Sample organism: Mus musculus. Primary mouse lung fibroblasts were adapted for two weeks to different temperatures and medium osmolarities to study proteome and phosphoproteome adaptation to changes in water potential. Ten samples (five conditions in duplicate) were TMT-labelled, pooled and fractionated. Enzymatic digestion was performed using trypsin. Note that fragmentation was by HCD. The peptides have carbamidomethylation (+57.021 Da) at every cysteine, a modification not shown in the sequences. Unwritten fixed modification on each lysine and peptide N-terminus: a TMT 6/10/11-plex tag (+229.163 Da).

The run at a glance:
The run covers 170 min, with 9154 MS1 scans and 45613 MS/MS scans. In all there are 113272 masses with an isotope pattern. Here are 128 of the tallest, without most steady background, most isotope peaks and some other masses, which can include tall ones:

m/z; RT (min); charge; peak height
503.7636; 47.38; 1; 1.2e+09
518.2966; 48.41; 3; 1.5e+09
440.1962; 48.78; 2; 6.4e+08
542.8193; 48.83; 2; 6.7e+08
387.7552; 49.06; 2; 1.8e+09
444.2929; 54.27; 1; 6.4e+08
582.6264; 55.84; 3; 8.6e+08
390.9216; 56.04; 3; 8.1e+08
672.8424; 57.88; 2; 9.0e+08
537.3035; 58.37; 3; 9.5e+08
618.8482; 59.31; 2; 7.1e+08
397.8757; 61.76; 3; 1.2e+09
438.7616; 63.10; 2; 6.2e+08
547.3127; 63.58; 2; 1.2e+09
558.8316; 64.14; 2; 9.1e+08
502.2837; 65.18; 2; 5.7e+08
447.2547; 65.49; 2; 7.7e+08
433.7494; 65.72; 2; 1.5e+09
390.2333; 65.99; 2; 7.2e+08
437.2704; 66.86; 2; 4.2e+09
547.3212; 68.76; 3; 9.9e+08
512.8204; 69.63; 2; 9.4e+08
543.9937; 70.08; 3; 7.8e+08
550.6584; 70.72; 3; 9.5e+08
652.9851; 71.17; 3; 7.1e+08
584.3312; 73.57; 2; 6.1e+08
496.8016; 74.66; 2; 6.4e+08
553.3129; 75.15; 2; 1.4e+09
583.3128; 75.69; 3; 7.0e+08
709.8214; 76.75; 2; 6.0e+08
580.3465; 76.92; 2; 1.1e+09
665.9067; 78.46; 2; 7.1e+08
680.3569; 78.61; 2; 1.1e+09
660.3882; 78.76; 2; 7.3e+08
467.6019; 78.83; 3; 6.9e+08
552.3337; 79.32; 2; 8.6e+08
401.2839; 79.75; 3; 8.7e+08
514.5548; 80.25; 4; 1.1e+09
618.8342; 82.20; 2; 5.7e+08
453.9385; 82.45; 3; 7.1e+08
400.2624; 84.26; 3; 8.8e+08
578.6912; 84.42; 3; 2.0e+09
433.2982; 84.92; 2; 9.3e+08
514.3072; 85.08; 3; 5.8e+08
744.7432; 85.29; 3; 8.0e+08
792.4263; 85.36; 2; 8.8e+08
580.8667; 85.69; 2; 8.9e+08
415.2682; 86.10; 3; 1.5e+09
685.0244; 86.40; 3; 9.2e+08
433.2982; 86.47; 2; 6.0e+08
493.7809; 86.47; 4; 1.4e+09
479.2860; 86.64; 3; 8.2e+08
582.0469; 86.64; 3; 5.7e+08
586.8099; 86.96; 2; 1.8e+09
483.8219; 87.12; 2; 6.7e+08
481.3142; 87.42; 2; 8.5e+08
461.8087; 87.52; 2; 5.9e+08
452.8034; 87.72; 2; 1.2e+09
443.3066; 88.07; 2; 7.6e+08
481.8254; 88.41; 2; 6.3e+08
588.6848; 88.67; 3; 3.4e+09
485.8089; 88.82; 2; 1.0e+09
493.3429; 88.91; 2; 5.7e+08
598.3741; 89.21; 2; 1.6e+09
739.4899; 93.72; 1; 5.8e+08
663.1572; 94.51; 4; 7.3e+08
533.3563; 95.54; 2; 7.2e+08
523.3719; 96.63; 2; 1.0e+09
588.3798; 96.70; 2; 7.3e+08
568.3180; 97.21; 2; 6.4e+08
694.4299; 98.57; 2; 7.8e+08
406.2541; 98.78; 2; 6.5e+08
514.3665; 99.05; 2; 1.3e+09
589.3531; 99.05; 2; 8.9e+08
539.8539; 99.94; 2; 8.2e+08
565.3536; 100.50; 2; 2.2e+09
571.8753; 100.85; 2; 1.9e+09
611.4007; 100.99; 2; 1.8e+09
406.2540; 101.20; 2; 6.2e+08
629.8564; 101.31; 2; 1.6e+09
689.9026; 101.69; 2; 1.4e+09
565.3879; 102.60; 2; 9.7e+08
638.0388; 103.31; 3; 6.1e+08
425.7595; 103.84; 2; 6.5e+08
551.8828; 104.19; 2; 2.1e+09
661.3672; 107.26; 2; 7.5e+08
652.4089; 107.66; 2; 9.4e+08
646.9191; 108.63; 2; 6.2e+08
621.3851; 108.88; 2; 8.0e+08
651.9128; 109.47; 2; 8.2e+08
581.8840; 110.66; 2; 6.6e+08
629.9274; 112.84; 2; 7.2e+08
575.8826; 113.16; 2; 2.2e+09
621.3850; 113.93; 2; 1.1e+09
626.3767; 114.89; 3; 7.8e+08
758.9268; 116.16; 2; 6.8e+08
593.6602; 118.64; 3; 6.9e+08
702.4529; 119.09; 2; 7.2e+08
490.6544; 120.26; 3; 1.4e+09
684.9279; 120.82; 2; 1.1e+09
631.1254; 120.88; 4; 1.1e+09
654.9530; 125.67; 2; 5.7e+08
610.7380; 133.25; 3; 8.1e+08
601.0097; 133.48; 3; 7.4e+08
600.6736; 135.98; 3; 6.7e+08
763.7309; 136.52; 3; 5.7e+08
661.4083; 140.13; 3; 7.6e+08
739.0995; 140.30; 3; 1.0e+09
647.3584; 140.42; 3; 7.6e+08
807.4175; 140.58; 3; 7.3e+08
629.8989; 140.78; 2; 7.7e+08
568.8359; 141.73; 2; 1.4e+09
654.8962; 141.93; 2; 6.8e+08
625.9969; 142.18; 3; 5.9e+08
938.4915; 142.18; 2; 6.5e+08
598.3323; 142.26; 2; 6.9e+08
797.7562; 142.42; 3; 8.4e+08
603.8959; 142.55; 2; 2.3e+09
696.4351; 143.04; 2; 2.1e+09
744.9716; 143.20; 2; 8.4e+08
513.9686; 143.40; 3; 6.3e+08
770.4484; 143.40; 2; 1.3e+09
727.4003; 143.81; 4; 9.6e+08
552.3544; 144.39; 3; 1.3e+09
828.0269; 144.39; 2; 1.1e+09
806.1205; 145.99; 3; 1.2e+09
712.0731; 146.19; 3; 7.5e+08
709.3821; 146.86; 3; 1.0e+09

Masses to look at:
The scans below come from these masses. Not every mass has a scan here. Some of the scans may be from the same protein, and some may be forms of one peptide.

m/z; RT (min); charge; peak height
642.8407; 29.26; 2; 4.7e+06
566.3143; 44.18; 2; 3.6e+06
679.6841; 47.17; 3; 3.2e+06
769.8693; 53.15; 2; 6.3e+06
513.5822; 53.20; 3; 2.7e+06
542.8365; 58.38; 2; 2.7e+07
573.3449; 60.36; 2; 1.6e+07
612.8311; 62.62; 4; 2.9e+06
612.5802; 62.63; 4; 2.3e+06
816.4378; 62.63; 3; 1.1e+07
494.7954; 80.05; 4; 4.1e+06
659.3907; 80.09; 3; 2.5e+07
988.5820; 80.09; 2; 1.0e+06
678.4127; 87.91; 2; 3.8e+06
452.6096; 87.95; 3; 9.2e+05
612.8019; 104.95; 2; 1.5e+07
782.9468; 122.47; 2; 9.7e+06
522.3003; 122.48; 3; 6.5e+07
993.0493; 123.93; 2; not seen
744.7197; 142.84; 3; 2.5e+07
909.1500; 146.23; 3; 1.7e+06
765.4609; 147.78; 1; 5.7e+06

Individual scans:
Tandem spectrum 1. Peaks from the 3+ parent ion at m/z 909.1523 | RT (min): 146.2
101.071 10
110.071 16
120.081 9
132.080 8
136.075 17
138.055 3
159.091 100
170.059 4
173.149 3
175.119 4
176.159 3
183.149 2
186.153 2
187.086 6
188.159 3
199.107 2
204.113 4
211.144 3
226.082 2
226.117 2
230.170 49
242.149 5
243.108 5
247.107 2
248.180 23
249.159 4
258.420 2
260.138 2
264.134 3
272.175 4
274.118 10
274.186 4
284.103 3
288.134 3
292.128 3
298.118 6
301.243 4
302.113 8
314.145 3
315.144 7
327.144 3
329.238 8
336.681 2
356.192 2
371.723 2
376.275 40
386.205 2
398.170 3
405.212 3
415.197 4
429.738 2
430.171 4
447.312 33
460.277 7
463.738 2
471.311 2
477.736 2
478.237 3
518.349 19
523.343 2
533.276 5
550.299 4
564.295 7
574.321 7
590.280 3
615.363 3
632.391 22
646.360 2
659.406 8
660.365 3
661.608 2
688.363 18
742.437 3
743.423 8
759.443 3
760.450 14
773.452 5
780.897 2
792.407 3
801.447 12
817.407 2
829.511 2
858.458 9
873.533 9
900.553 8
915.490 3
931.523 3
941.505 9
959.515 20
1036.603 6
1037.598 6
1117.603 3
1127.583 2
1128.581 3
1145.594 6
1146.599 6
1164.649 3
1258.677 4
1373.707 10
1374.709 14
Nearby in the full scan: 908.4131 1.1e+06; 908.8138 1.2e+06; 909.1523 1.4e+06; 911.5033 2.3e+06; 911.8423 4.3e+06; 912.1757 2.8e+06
Suggested sequence: VMNNLGTWIDWQYLQNAAK selected as M+2
Confidence: 99%
From: E3 ubiquitin-protein ligase ARIH2 (Arih2, Q9Z1K6)
Fragment ions: imm. Q at 101.07 | imm. Y at 136.08 | imm. W at 159.09 | tag ion at 230.17 | int LQ at 242.15 | int QN at 243.11 | int TW-CO at 260.14 | int QY-CO at 264.13 | int DW-CO at 274.12 | int TW at 288.13 | int QY at 292.13 | a1 at 301.24 | int DW at 302.11 | int QNA at 314.15 | int WQ at 315.14 | b1 at 329.24 | int LQN at 356.19 | y1 at 376.28 | int NLGT at 386.21 | int QYL at 405.21 | int WID at 415.20 | int DWQ at 430.17 | y2 at 447.31 | b2 at 460.28 | y3 at 518.35 | b3 at 574.32 | y4-NH3 at 615.36 | y4 at 632.39 | a4 at 660.37 | b4 at 688.36 | y5-NH3 at 743.42 | y5 at 760.45 | a5 at 773.45 | b5 at 801.45 | y6 at 873.53 | a7 at 931.52 | b7-H2O at 941.51 | b7 at 959.52 | y7 at 1036.60 | y7 iso1 at 1037.60 | a8 at 1117.60 | b8-H2O at 1127.58 | b8-H2O iso1 at 1128.58 | b8 at 1145.59 | b8 iso1 at 1146.60 | y8 at 1164.65 | b9 at 1258.68 | b10 at 1373.71 | b10 iso1 at 1374.71

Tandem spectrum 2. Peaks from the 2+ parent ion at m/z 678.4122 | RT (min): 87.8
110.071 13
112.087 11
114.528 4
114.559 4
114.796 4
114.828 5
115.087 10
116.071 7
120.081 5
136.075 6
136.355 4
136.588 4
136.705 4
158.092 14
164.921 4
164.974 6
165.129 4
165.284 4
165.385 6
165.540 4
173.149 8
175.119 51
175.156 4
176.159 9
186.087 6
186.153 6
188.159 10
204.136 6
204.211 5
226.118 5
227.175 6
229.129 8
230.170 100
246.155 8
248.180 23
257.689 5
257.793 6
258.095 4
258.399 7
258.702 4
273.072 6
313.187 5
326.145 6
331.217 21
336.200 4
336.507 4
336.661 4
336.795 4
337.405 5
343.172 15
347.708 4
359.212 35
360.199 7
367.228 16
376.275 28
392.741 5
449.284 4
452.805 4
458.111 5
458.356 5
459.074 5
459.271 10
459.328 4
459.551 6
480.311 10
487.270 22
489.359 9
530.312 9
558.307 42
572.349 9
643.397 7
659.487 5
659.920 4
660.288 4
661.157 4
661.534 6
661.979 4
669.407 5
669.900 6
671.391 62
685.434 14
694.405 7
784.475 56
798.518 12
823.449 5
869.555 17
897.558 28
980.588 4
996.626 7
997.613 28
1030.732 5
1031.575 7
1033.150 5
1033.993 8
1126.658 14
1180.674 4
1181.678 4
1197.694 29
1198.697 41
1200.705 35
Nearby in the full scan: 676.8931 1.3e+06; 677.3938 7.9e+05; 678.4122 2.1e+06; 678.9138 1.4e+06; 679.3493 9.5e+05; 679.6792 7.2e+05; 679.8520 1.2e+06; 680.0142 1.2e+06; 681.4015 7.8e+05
Suggested sequence: EQAIILVNAR
Confidence: 99%
From: Utrophin (Utrn, E9Q6R7)
Fragment ions: imm. R-NH3 at 112.09 | y1-NH3 at 158.09 | y1 at 175.12 | int NA at 186.09 | int II at 227.18 | y2-NH3 at 229.13 | tag ion at 230.17 | y2 at 246.16 | int QAI at 313.19 | a1 at 331.22 | y3-NH3 at 343.17 | b1 at 359.21 | y3 at 360.20 | y4 at 459.27 | b2 at 487.27 | a3 at 530.31 | b3 at 558.31 | y5 at 572.35 | a4 at 643.40 | parent-H2O++ at 669.41 | parent-NH3++ at 669.90 | b4 at 671.39 | y6 at 685.43 | b5 at 784.48 | y7 at 798.52 | y8 at 869.56 | b6 at 897.56 | y9-NH3 at 980.59 | b7 at 996.63 | y9 at 997.61

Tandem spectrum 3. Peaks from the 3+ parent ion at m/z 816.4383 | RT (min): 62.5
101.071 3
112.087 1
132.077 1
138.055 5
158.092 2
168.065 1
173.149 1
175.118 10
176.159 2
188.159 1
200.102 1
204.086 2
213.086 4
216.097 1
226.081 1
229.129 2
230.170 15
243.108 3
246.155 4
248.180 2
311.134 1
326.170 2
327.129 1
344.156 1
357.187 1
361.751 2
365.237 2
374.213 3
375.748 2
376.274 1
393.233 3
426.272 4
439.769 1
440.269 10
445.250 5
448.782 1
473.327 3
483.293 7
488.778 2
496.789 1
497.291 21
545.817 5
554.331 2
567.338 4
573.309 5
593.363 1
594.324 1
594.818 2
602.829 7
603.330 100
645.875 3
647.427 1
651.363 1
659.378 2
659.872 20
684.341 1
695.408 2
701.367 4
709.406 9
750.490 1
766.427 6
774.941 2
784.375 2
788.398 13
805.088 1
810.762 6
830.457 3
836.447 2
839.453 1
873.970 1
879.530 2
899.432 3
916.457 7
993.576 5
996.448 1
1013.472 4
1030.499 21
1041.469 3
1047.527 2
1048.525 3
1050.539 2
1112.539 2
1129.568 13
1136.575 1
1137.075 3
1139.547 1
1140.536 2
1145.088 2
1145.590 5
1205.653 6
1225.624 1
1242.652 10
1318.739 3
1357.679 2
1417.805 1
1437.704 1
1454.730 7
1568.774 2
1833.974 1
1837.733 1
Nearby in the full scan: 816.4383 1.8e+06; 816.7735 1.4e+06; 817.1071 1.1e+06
Suggested sequence: YKENPDIVNQSQQAQAR
Confidence: 99%
From: E3 ubiquitin-protein ligase ARIH2 (Arih2, Q9Z1K6)
Fragment ions: imm. Q at 101.07 | imm. R-NH3 at 112.09 | y1-NH3 at 158.09 | y1 at 175.12 | int QA at 200.10 | int PD at 213.09 | int QS at 216.10 | y2-NH3 at 229.13 | tag ion at 230.17 | int NQ at 243.11 | y2 at 246.16 | int PDI at 326.17 | int NPD at 327.13 | int QSQ at 344.16 | y3-NH3 at 357.19 | a1 at 365.24 | y3 at 374.21 | b2++ at 375.75 | b1 at 393.23 | b3++ at 440.27 | y4 at 445.25 | b4-NH3++ at 488.78 | b4++ at 497.29 | b5++ at 545.82 | y5 at 573.31 | b6-H2O++ at 594.32 | b6-NH3++ at 594.82 | b6++ at 603.33 | b7-NH3++ at 651.36 | b7++ at 659.87 | y6-NH3 at 684.34 | y6 at 701.37 | b8++ at 709.41 | b2 at 750.49 | b9++ at 766.43 | y7 at 788.40 | parent-NH3+++ at 810.76 | b10++ at 830.46 | b11++ at 873.97 | b3 at 879.53 | y8-NH3 at 899.43 | y8 at 916.46 | b4 at 993.58 | y9-NH3 at 1013.47 | y9 at 1030.50 | y10-NH3 at 1112.54 | y10 at 1129.57 | b6 at 1205.65 | y11-NH3 at 1225.62 | y11 at 1242.65 | b7 at 1318.74 | y12 at 1357.68 | b8 at 1417.81 | y13-NH3 at 1437.70 | y13 at 1454.73 | y14 at 1568.77

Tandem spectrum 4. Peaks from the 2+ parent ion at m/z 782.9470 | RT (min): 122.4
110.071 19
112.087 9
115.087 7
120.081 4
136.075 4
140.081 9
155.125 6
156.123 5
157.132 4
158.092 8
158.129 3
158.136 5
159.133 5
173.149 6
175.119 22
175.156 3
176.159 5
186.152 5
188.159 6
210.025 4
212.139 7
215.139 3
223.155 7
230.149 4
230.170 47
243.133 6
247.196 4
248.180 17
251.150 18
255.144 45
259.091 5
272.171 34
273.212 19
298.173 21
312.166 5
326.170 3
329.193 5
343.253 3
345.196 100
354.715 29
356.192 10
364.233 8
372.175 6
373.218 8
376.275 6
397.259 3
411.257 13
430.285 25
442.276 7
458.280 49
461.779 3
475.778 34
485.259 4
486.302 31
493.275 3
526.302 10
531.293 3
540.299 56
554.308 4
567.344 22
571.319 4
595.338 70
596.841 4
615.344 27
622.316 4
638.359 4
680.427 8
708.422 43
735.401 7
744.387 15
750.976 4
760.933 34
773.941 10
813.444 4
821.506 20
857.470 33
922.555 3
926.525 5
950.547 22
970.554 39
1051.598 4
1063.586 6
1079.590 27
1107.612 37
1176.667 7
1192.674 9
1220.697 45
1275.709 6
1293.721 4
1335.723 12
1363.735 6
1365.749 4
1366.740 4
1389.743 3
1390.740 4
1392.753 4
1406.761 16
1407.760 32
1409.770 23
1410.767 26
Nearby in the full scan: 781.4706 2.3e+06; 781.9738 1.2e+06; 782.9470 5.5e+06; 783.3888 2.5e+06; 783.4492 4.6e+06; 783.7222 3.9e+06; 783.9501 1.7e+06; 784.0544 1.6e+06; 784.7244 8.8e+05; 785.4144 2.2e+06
Suggested sequence: DLHLLEEITPR
Confidence: 99%
From: Utrophin (Utrn, E9Q6R7)
Fragment ions: imm. H at 110.07 | imm. R-NH3 at 112.09 | y1-NH3 at 158.09 | y1 at 175.12 | int IT at 215.14 | int LH-CO at 223.16 | tag ion at 230.17 | int LE at 243.13 | int LH at 251.15 | y2-NH3 at 255.14 | int EE at 259.09 | y2 at 272.17 | b1 at 345.20 | y3-NH3 at 356.19 | int LHL at 364.23 | int LEE at 372.18 | y3 at 373.22 | b5++ at 411.26 | a2 at 430.29 | b2 at 458.28 | b6++ at 475.78 | int LLEE at 485.26 | y4 at 486.30 | int HLLE at 493.28 | b7-H2O++ at 531.29 | b7++ at 540.30 | y9++ at 554.31 | a3 at 567.34 | b3 at 595.34 | b8++ at 596.84 | y5 at 615.34 | b9-H2O++ at 638.36 | a4 at 680.43 | b4 at 708.42 | y6 at 744.39 | parent-H2O++ at 773.94 | b5 at 821.51 | y7 at 857.47 | a6 at 922.56 | b6 at 950.55 | y8 at 970.55 | a7 at 1051.60 | b7 at 1079.59 | y9 at 1107.61 | b8 at 1192.67 | y10 at 1220.70 | b9-H2O at 1275.71 | b9 at 1293.72

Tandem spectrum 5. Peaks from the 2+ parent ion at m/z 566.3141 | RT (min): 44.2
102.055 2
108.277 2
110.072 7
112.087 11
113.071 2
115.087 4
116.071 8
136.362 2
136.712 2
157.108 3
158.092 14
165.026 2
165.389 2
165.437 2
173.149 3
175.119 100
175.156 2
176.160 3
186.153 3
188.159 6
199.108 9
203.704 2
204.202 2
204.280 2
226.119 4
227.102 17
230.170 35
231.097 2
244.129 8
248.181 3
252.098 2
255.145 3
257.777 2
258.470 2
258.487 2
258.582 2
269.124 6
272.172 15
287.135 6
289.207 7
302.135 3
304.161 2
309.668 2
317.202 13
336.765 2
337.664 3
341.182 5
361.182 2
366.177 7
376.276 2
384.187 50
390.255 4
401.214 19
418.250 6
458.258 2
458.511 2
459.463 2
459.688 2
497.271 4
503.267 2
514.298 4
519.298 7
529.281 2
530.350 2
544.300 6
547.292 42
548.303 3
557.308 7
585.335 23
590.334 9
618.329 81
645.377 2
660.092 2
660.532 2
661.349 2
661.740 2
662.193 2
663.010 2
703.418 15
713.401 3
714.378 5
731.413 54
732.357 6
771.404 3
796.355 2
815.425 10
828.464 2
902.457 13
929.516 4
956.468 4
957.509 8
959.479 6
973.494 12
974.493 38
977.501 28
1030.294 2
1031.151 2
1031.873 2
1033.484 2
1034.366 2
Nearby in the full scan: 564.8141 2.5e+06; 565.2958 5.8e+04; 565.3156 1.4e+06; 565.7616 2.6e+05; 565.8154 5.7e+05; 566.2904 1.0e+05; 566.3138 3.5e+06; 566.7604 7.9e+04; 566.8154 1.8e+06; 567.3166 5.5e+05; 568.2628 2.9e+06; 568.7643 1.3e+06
Suggested sequence: STEALPER
Confidence: 99%
From: Utrophin (Utrn, E9Q6R7)
Fragment ions: imm. E at 102.06 | imm. R-NH3 at 112.09 | y1-H2O at 157.11 | y1-NH3 at 158.09 | y1 at 175.12 | int PE-CO at 199.11 | int PE at 227.10 | tag ion at 230.17 | int TE at 231.10 | y2-NH3 at 287.14 | a1 at 289.21 | int TEA at 302.14 | y2 at 304.16 | b1 at 317.20 | y3-NH3 at 384.19 | a2 at 390.26 | y3 at 401.21 | b2 at 418.25 | y4-NH3 at 497.27 | y4 at 514.30 | a3 at 519.30 | b3-H2O at 529.28 | b3 at 547.29 | parent-H2O++ at 557.31 | y5 at 585.34 | a4 at 590.33 | b4 at 618.33 | a5 at 703.42 | b5-H2O at 713.40 | y6 at 714.38 | b5 at 731.41 | y7 at 815.43 | b6 at 828.46 | a7 at 929.52 | b7 at 957.51

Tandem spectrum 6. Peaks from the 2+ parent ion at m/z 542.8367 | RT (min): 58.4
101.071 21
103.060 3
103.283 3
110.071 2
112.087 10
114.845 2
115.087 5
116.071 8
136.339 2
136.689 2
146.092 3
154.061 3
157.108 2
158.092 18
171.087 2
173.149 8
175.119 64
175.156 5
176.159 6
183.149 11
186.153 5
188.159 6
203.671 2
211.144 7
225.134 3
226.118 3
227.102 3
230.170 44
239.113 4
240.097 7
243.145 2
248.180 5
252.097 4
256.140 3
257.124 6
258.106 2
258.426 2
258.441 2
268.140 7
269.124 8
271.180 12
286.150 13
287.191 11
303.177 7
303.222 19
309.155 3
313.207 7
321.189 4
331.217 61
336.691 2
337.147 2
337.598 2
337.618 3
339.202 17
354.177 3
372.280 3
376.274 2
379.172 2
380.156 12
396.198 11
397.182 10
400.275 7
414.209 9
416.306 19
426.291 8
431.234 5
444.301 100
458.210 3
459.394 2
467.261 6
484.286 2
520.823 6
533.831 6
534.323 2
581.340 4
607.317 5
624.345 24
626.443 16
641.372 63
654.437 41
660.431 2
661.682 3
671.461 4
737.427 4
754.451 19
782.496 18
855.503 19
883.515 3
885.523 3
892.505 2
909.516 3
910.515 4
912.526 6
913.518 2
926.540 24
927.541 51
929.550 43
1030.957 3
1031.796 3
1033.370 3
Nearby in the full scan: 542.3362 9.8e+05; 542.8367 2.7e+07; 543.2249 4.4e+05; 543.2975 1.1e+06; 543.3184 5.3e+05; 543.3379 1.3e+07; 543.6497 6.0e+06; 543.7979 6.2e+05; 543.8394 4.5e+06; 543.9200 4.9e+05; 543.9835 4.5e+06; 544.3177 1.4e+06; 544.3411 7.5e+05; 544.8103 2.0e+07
Suggested sequence: TIPIQQR
Confidence: 90%
From: Utrophin (Utrn, E9Q6R7)
Fragment ions: imm. Q at 101.07 | imm. R-NH3 at 112.09 | y1-H2O at 157.11 | y1-NH3 at 158.09 | y1 at 175.12 | int IP-CO at 183.15 | int IP at 211.14 | tag ion at 230.17 | int QQ at 257.12 | y2-NH3 at 286.15 | y2 at 303.18 | a1 at 303.22 | y5++ at 321.19 | b1 at 331.22 | int PIQ at 339.20 | y3-NH3 at 414.21 | a2 at 416.31 | b2-H2O at 426.29 | y3 at 431.23 | b2 at 444.30 | int PIQQ at 467.26 | parent-H2O++ at 533.83 | parent-NH3++ at 534.32 | y5-NH3 at 624.35 | a4 at 626.44 | y5 at 641.37 | b4 at 654.44 | y6-NH3 at 737.43 | y6 at 754.45 | b5 at 782.50

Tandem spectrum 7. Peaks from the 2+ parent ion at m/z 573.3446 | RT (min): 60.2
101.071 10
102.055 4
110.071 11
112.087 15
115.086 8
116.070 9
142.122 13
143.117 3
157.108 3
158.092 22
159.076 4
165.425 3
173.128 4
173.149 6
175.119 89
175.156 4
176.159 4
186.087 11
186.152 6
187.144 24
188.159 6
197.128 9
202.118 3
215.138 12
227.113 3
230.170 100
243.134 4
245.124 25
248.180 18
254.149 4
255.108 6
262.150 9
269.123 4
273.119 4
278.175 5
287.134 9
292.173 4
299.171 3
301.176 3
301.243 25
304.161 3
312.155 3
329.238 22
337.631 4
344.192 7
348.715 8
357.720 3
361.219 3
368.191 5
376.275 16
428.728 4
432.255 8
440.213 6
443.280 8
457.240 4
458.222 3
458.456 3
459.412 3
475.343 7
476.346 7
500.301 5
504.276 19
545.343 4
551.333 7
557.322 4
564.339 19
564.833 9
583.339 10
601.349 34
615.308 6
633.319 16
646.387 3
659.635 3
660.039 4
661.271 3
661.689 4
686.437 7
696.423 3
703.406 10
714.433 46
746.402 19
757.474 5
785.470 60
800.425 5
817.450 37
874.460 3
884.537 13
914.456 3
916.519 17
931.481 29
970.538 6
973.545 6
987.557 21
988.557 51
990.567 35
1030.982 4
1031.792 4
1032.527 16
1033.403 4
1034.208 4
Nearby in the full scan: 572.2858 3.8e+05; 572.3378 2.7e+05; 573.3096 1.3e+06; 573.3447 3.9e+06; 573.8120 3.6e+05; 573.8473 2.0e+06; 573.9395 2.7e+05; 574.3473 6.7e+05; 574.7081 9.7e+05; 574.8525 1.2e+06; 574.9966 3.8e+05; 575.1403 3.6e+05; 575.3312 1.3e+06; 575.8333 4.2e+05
Suggested sequence: VNGTLAVSR
Confidence: 99%
From: Protein phosphatase 1F (Ppm1f, Q8CGA0)
Fragment ions: imm. R-NH3 at 112.09 | y1-H2O at 157.11 | y1-NH3 at 158.09 | y1 at 175.12 | tag ion at 230.17 | y2-NH3 at 245.12 | int NGT-H2O at 255.11 | y2 at 262.15 | int NGT at 273.12 | a1 at 301.24 | b1 at 329.24 | y3-NH3 at 344.19 | y3 at 361.22 | y4 at 432.26 | b2 at 443.28 | b3 at 500.30 | y5 at 545.34 | parent-H2O++ at 564.34 | parent-NH3++ at 564.83 | b4-H2O at 583.34 | b4 at 601.35 | y6 at 646.39 | a5 at 686.44 | b5-H2O at 696.42 | y7 at 703.41 | b5 at 714.43 | a6 at 757.47 | b6 at 785.47 | y8-NH3 at 800.43 | y8 at 817.45 | b7 at 884.54

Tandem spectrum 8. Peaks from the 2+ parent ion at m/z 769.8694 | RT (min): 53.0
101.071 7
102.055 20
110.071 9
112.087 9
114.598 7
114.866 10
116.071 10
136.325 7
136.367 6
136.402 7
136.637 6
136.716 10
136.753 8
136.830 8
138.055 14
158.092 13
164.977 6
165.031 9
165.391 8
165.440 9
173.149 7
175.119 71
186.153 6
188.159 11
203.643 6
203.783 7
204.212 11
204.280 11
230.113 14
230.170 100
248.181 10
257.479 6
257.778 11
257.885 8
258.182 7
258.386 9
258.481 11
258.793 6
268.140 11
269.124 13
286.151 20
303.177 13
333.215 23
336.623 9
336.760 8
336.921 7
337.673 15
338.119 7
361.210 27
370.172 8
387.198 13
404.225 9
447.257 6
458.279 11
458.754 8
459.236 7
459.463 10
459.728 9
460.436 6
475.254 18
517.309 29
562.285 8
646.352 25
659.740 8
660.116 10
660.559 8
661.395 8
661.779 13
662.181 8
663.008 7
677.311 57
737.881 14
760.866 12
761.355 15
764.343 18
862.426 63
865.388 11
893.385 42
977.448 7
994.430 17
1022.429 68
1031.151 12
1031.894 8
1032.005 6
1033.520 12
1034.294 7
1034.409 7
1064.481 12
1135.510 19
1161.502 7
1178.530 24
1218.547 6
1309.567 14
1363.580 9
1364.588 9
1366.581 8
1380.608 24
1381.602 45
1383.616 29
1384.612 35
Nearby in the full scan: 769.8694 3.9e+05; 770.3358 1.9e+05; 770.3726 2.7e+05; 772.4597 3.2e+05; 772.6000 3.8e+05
Suggested sequence: MNSDSEELTQR
Confidence: 99%
From: Utrophin (Utrn, E9Q6R7)
Fragment ions: imm. Q at 101.07 | imm. E at 102.06 | imm. R-NH3 at 112.09 | y1-NH3 at 158.09 | y1 at 175.12 | int TQ at 230.11 | tag ion at 230.17 | y2-NH3 at 286.15 | y2 at 303.18 | a1 at 333.22 | b1 at 361.21 | y3-NH3 at 387.20 | y3 at 404.23 | a2 at 447.26 | b2 at 475.25 | y4 at 517.31 | b3 at 562.29 | y5 at 646.35 | b4 at 677.31 | parent-H2O++ at 760.87 | parent-NH3++ at 761.36 | b5 at 764.34 | y7 at 862.43 | a6 at 865.39 | b6 at 893.39 | y8 at 977.45 | a7 at 994.43 | b7 at 1022.43 | y9 at 1064.48 | b8 at 1135.51 | y10-NH3 at 1161.50 | y10 at 1178.53 | b9-H2O at 1218.55

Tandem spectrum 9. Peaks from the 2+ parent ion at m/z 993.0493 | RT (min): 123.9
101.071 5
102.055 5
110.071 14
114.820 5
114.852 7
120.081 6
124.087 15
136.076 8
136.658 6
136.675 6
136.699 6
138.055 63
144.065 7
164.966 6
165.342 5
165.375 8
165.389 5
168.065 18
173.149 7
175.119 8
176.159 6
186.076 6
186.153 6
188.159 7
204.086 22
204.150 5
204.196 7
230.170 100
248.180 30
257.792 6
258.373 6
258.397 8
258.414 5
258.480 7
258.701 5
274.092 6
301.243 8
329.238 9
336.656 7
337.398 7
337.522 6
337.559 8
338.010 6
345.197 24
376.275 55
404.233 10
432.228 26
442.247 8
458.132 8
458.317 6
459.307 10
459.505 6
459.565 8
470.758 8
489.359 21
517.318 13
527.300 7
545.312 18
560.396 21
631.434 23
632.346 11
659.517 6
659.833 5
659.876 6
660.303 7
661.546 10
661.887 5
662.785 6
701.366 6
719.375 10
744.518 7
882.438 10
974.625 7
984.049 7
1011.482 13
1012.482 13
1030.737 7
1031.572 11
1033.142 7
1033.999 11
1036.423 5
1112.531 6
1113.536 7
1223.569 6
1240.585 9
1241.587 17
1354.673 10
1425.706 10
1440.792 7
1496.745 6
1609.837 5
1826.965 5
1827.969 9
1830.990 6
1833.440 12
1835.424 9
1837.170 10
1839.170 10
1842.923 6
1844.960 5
Suggested sequence: DSISSYETQ(+0.98)IAALK
Confidence: 95%
From: Rab GTPase-binding effector protein 2 (Rabep2, Q91WG2)
Fragment ions: imm. E at 102.06 | imm. Y at 136.08 | tag ion at 230.17 | b1 at 345.20 | y1 at 376.28 | a2 at 404.23 | b2 at 432.23 | y2 at 489.36 | a3 at 517.32 | b3-H2O at 527.30 | b3 at 545.31 | y3 at 560.40 | y4 at 631.43 | b4 at 632.35 | b5-H2O at 701.37 | b5 at 719.38 | y5 at 744.52 | b6 at 882.44 | parent-H2O++ at 984.05 | b7 at 1011.48 | b7 iso1 at 1012.48 | b8 at 1112.53 | b8 iso1 at 1113.54 | b9-H2O at 1223.57 | b9 at 1241.59 | b10 at 1354.67 | b11 at 1425.71 | y11 at 1440.79 | b12 at 1496.75

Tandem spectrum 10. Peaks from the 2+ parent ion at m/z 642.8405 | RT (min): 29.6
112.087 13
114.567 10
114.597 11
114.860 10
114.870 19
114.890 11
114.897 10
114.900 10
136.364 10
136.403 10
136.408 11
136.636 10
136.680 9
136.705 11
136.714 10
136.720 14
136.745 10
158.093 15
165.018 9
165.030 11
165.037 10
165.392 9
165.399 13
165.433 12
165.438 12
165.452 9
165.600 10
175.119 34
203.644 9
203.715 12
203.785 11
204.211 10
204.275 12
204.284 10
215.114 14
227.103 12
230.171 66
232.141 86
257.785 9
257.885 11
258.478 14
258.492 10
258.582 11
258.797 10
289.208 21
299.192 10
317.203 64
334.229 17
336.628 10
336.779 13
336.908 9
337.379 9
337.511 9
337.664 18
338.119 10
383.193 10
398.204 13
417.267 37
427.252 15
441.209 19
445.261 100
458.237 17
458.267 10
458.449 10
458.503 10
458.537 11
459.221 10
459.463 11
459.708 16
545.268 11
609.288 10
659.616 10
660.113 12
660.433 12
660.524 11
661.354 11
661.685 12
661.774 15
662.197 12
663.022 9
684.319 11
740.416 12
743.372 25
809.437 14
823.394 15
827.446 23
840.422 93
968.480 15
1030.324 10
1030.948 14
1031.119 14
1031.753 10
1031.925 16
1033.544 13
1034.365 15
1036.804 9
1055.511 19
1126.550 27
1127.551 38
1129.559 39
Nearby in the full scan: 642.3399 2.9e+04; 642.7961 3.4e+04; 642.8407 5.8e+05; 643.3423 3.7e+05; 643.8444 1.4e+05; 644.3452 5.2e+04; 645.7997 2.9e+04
Suggested sequence: SQPPTSPEGR
Confidence: 99%
From: Utrophin (Utrn, E9Q6R7)
Fragment ions: imm. R-NH3 at 112.09 | y1-NH3 at 158.09 | y1 at 175.12 | y2-NH3 at 215.11 | tag ion at 230.17 | y2 at 232.14 | a1 at 289.21 | b1 at 317.20 | int PPTS at 383.19 | a2 at 417.27 | b2-H2O at 427.25 | y4-NH3 at 441.21 | b2 at 445.26 | y4 at 458.24 | y5 at 545.27 | int PPTSPE at 609.29 | b5 at 740.42 | y7 at 743.37 | b6-H2O at 809.44 | y8-NH3 at 823.39 | b6 at 827.45 | y8 at 840.42 | y9 at 968.48

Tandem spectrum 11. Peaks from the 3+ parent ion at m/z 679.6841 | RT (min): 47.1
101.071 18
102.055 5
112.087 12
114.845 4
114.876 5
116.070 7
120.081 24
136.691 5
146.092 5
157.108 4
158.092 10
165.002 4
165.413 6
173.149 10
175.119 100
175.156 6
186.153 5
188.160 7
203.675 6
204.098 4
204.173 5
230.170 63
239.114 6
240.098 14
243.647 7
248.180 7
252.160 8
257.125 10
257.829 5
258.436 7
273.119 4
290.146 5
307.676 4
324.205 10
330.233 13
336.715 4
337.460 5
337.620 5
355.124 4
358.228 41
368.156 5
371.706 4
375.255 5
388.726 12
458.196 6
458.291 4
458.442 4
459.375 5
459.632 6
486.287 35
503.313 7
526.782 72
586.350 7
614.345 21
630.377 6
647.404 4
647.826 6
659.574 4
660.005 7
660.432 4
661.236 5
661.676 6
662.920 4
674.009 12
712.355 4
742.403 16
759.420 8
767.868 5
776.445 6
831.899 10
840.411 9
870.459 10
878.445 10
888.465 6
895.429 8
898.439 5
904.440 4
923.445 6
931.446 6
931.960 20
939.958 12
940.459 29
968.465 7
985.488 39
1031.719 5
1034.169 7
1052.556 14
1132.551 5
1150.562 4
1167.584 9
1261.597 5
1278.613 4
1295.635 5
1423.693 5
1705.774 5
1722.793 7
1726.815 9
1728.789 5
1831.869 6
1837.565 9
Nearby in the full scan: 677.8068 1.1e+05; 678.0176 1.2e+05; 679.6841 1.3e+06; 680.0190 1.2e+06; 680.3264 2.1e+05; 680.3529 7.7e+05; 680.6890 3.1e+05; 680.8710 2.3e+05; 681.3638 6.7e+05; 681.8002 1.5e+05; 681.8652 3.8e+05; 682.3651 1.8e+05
Suggested sequence: QQQQQDFEEKDR
Confidence: 99%
From: Rab GTPase-binding effector protein 2 (Rabep2, Q91WG2)
Fragment ions: imm. Q at 101.07 | imm. E at 102.06 | imm. R-NH3 at 112.09 | imm. F at 120.08 | y1-H2O at 157.11 | y1-NH3 at 158.09 | y1 at 175.12 | tag ion at 230.17 | int QQ at 257.13 | y2-NH3 at 273.12 | y2 at 290.15 | y3++ at 324.21 | a1 at 330.23 | b1 at 358.23 | y4++ at 388.73 | a2 at 458.29 | b2 at 486.29 | y6++ at 526.78 | a3 at 586.35 | b3 at 614.35 | y3-NH3 at 630.38 | y3 at 647.40 | parent-NH3+++ at 674.01 | y9++ at 712.36 | b4 at 742.40 | y4-NH3 at 759.42 | y10-NH3++ at 767.87 | y4 at 776.45 | y11-NH3++ at 831.90 | y11++ at 840.41 | b5 at 870.46 | y5-NH3 at 888.47 | b11-NH3++ at 923.45 | b11++ at 931.96 | b6-NH3 at 968.47 | b6 at 985.49 | y6 at 1052.56 | b7 at 1132.55 | y7-NH3 at 1150.56 | y7 at 1167.58 | b8 at 1261.60 | y8-NH3 at 1278.61 | y8 at 1295.64 | y9 at 1423.69

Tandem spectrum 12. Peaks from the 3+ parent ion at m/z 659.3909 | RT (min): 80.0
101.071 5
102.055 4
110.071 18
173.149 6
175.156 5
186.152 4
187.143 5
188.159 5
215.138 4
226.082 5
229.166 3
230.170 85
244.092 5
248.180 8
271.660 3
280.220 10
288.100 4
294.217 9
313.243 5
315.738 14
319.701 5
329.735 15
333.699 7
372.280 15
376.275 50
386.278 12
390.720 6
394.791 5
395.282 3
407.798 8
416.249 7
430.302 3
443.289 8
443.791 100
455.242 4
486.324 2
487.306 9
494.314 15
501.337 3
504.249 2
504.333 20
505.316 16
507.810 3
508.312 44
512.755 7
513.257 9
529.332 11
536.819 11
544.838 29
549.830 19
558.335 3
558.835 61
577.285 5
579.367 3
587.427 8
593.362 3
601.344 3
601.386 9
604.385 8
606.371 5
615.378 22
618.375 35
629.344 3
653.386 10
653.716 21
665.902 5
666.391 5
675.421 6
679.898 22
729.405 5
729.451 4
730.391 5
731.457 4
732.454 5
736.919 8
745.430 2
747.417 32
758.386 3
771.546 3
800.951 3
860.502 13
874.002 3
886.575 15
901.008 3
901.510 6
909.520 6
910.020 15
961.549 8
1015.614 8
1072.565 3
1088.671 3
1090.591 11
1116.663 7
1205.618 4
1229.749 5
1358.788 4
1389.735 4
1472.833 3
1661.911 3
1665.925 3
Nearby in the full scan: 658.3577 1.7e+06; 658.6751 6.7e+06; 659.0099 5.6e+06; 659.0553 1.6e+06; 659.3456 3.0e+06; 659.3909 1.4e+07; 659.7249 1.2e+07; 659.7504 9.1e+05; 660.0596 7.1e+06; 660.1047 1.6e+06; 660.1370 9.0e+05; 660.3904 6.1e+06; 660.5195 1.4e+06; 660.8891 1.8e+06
Suggested sequence: KALDETLENQK
Confidence: 99%
From: Utrophin (Utrn, E9Q6R7)
Fragment ions: imm. Q at 101.07 | imm. E at 102.06 | int TL-CO at 187.14 | int TL at 215.14 | int EN-H2O at 226.08 | tag ion at 230.17 | int EN at 244.09 | b1++ at 294.22 | b2++ at 329.74 | y1 at 376.28 | b3++ at 386.28 | b4++ at 443.79 | y2-H2O at 486.32 | y2-NH3 at 487.31 | y2 at 504.33 | b5++ at 508.31 | b6-H2O++ at 549.83 | b6++ at 558.84 | b1 at 587.43 | y3-NH3 at 601.34 | b7-H2O++ at 606.37 | b7++ at 615.38 | y3 at 618.38 | parent-H2O+++ at 653.39 | parent-NH3+++ at 653.72 | b8++ at 679.90 | y4-H2O at 729.41 | y4-NH3 at 730.39 | b9++ at 736.92 | y4 at 747.42 | b3 at 771.55 | b10++ at 800.95 | y5 at 860.50 | b4 at 886.58 | y6 at 961.55 | b5 at 1015.61 | a6 at 1088.67 | y7 at 1090.59 | b6 at 1116.66 | y8 at 1205.62 | b7 at 1229.75 | b8 at 1358.79 | y10 at 1389.74 | b9 at 1472.83

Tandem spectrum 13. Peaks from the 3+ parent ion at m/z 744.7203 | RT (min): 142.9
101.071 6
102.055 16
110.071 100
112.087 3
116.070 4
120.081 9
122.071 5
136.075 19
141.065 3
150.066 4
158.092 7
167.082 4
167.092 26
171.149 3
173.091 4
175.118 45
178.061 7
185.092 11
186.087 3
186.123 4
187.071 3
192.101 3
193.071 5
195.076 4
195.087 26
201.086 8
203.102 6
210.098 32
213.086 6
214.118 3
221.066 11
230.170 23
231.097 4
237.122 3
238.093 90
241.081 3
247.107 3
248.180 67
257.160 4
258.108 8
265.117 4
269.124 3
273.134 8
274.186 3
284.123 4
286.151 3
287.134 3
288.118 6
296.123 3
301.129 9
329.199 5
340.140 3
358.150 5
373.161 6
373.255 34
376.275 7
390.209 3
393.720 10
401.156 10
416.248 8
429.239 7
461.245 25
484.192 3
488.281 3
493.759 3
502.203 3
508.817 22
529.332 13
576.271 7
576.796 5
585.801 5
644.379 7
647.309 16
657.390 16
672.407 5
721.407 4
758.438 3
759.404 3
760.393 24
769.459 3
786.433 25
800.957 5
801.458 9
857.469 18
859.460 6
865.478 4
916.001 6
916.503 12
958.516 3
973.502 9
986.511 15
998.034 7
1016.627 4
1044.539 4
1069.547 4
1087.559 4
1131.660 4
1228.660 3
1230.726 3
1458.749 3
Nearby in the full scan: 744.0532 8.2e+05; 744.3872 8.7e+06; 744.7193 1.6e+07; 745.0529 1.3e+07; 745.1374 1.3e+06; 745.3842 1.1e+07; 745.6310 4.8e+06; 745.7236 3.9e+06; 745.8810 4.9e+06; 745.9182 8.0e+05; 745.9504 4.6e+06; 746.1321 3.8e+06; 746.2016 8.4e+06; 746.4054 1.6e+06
Suggested sequence: WLQEAETTANVLADASQR
Confidence: 99%
From: Utrophin (Utrn, E9Q6R7)
Fragment ions: imm. Q at 101.07 | imm. E at 102.06 | imm. R-NH3 at 112.09 | y1-NH3 at 158.09 | y1 at 175.12 | tag ion at 230.17 | int ADA at 258.11 | int TAN-H2O at 269.12 | y2-NH3 at 286.15 | int TAN at 287.13 | y3 at 390.21 | b1 at 416.25 | y4 at 461.25 | b2 at 529.33 | y5 at 576.27 | y6 at 647.31 | b3 at 657.39 | a4 at 758.44 | y7 at 760.39 | b4 at 786.43 | b5 at 857.47 | y8 at 859.46 | a6 at 958.52 | y9 at 973.50 | b6 at 986.51 | y10 at 1044.54 | b7-H2O at 1069.55 | b7 at 1087.56

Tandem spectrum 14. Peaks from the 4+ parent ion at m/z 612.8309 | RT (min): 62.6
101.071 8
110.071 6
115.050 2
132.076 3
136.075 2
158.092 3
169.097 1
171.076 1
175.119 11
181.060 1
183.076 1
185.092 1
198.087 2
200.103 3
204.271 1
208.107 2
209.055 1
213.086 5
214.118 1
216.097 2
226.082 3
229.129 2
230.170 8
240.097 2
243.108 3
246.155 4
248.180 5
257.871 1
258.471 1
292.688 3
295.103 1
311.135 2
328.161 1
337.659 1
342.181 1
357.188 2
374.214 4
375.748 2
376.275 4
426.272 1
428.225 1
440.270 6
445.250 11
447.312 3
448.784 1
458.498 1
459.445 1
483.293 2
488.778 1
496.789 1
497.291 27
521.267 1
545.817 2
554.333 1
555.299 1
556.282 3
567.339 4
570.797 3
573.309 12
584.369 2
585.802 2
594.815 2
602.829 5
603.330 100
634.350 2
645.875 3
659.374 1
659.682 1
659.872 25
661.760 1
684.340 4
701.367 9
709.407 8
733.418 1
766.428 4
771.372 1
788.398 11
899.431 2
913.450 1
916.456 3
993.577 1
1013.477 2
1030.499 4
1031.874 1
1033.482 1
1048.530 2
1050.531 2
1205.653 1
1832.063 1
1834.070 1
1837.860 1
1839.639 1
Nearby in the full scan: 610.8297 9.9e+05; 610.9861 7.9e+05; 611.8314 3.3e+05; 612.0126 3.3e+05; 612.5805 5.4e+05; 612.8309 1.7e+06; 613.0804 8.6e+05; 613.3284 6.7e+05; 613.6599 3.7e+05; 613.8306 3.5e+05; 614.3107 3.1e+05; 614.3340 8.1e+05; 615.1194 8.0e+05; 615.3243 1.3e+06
Suggested sequence: YKENPDIVNQSQQAQAR selected as M+1
Confidence: 99%
From: E3 ubiquitin-protein ligase ARIH2 (Arih2, Q9Z1K6)
Fragment ions: imm. Q at 101.07 | imm. Y at 136.08 | y1-NH3 at 158.09 | y1 at 175.12 | int PD-CO at 185.09 | int QS-H2O at 198.09 | int QA at 200.10 | int PD at 213.09 | int VN at 214.12 | int QS at 216.10 | y2-NH3 at 229.13 | tag ion at 230.17 | int NQ at 243.11 | y2 at 246.16 | int QQA at 328.16 | y3-NH3 at 357.19 | y3 at 374.21 | b2++ at 375.75 | y4-NH3 at 428.23 | b3++ at 440.27 | y4 at 445.25 | b4-NH3++ at 488.78 | b4++ at 497.29 | b5++ at 545.82 | y5-NH3 at 556.28 | y5 at 573.31 | b6-NH3++ at 594.82 | b6++ at 603.33 | b7++ at 659.87 | y6-NH3 at 684.34 | y6 at 701.37 | b8++ at 709.41 | b9++ at 766.43 | y7-NH3 at 771.37 | y7 at 788.40 | y8-NH3 at 899.43 | y8 at 916.46 | b4 at 993.58 | y9-NH3 at 1013.48 | y9 at 1030.50 | b6 at 1205.65

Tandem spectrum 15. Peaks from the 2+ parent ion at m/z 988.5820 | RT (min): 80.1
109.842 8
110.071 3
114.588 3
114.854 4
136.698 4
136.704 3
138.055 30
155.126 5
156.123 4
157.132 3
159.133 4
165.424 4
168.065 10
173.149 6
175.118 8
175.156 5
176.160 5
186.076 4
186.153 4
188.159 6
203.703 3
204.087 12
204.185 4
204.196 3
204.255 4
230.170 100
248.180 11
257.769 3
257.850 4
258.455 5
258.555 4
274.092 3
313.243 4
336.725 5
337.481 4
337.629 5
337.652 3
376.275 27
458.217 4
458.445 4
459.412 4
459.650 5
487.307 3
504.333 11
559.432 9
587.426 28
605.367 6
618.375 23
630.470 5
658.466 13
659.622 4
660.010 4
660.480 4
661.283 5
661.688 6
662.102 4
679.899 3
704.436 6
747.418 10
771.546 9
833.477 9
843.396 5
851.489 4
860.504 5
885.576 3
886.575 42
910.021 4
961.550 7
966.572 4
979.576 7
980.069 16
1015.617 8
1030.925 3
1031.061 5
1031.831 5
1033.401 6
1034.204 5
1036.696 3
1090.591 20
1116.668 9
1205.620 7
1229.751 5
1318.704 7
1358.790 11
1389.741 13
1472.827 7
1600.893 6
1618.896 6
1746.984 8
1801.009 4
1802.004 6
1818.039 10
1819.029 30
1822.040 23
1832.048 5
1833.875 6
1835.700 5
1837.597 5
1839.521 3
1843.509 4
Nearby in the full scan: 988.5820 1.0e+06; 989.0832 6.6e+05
Same neutral mass as scan 12, at another charge and at about the same time. The peaks in common include that scan's y2, y3, y4, y5, y6, y7, y8 and y10.
Suggested sequence: KALDETLENQK
Confidence: 99%
From: Utrophin (Utrn, E9Q6R7)
Fragment ions: tag ion at 230.17 | y1 at 376.28 | y2-NH3 at 487.31 | y2 at 504.33 | a1 at 559.43 | b1 at 587.43 | y3 at 618.38 | a2 at 630.47 | b2 at 658.47 | b8++ at 679.90 | y4 at 747.42 | b3 at 771.55 | y5 at 860.50 | b4 at 886.58 | y6 at 961.55 | parent-H2O++ at 979.58 | parent-NH3++ at 980.07 | b5 at 1015.62 | y7 at 1090.59 | b6 at 1116.67 | y8 at 1205.62 | b7 at 1229.75 | y9 at 1318.70 | b8 at 1358.79 | y10 at 1389.74 | b9 at 1472.83 | b10 at 1600.89

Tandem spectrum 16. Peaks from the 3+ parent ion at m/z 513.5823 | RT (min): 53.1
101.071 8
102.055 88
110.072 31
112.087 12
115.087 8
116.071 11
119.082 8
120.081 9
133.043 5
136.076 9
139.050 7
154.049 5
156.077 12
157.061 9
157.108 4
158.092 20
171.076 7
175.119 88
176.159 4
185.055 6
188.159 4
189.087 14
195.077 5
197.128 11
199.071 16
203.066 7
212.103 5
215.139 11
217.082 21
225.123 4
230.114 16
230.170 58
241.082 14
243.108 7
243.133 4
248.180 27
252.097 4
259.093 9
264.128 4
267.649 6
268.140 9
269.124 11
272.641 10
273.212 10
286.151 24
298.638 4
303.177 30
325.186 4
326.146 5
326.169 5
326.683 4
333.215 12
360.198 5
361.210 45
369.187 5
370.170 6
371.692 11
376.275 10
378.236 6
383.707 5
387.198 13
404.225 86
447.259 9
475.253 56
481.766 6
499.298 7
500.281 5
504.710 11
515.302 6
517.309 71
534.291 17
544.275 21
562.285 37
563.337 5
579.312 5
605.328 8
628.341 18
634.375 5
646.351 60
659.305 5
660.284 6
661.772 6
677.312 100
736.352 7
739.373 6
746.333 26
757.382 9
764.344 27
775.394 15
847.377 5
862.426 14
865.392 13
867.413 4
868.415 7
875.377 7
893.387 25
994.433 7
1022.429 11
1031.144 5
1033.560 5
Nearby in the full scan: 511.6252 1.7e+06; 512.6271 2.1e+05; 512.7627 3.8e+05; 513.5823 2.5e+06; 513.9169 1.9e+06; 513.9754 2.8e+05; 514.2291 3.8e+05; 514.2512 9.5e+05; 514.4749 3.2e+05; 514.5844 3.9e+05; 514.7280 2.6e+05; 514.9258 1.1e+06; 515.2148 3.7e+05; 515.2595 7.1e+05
The same neutral mass as scan 8, in a different charge state and at about the same time. Shared peaks include that scan's b6, b7, y1, y2, y3, y4, y5 and y7.
Suggested sequence: MNSDSEELTQR
Confidence: 99%
From: Utrophin (Utrn, E9Q6R7)
Fragment ions: imm. Q at 101.07 | imm. E at 102.06 | imm. R-NH3 at 112.09 | y1-H2O at 157.11 | y1-NH3 at 158.09 | y1 at 175.12 | int SD-H2O at 185.06 | int SE-CO at 189.09 | int LT-H2O at 197.13 | int SE-H2O at 199.07 | int SD at 203.07 | int TQ-H2O at 212.10 | int LT at 215.14 | int SE at 217.08 | int EL-H2O at 225.12 | int TQ at 230.11 | tag ion at 230.17 | int EE-H2O at 241.08 | int EL at 243.13 | int EE at 259.09 | y2-NH3 at 286.15 | y2 at 303.18 | a1 at 333.22 | b1 at 361.21 | y3-NH3 at 387.20 | y3 at 404.23 | a2 at 447.26 | b2 at 475.25 | y4-H2O at 499.30 | y4-NH3 at 500.28 | y4 at 517.31 | a3 at 534.29 | b3-H2O at 544.28 | b3 at 562.29 | y5-H2O at 628.34 | y5 at 646.35 | b4-H2O at 659.31 | b4-NH3 at 660.28 | b4 at 677.31 | a5 at 736.35 | b5-H2O at 746.33 | y6-H2O at 757.38 | b5 at 764.34 | y6 at 775.39 | y7 at 862.43 | a6 at 865.39 | b6-H2O at 875.38 | b6 at 893.39 | a7 at 994.43 | b7 at 1022.43

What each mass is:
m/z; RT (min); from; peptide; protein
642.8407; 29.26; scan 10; SQPPTSPEGR; Utrn
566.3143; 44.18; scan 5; STEALPER; Utrn
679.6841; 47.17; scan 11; QQQQQDFEEKDR; Rabep2
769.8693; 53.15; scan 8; MNSDSEELTQR; Utrn
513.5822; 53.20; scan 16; MNSDSEELTQR; Utrn
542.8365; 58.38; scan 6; TIPIQQR; Utrn
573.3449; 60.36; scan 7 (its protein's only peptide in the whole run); VNGTLAVSR; Ppm1f (rests on one peptide)
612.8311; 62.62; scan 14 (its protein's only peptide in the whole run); YKENPDIVNQSQQAQAR selected as M+1; Arih2 (rests on one peptide)
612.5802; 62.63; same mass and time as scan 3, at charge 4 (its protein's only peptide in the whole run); YKENPDIVNQSQQAQAR; Arih2 (rests on one peptide)
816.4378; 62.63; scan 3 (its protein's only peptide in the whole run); YKENPDIVNQSQQAQAR; Arih2 (rests on one peptide)
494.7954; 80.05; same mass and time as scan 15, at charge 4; KALDETLENQK; Utrn
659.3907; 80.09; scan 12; KALDETLENQK; Utrn
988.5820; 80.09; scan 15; KALDETLENQK; Utrn
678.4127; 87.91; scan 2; EQAIILVNAR; Utrn
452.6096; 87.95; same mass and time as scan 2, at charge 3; EQAIILVNAR; Utrn
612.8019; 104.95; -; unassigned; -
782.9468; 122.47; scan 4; DLHLLEEITPR; Utrn
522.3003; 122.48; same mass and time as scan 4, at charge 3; DLHLLEEITPR; Utrn
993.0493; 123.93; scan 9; DSISSYETQ(+0.98)IAALK; Rabep2
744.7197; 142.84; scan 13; WLQEAETTANVLADASQR; Utrn
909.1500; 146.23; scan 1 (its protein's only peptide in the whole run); VMNNLGTWIDWQYLQNAAK selected as M+2; Arih2 (rests on one peptide)
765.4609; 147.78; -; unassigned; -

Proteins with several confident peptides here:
- Scans 1, 3 and 14: 2 peptides of E3 ubiquitin-protein ligase ARIH2 (Arih2, Q9Z1K6). These scans cover residues 342-358 and 396-414 of its 492 residues.
- Scans 2, 4, 5, 6, 8, 10, 12, 13, 15 and 16: 8 peptides of Utrophin (Utrn, E9Q6R7). These scans cover residues 610-620, 951-961, 1007-1017, 1258-1265, 1400-1409, 1709-1718, 1848-1854 and 2456-2473 of its 3430 residues.
- Scans 9 and 11: 2 peptides of Rab GTPase-binding effector protein 2 (Rabep2, Q91WG2). These scans cover residues 79-92 and 96-107 of its 554 residues.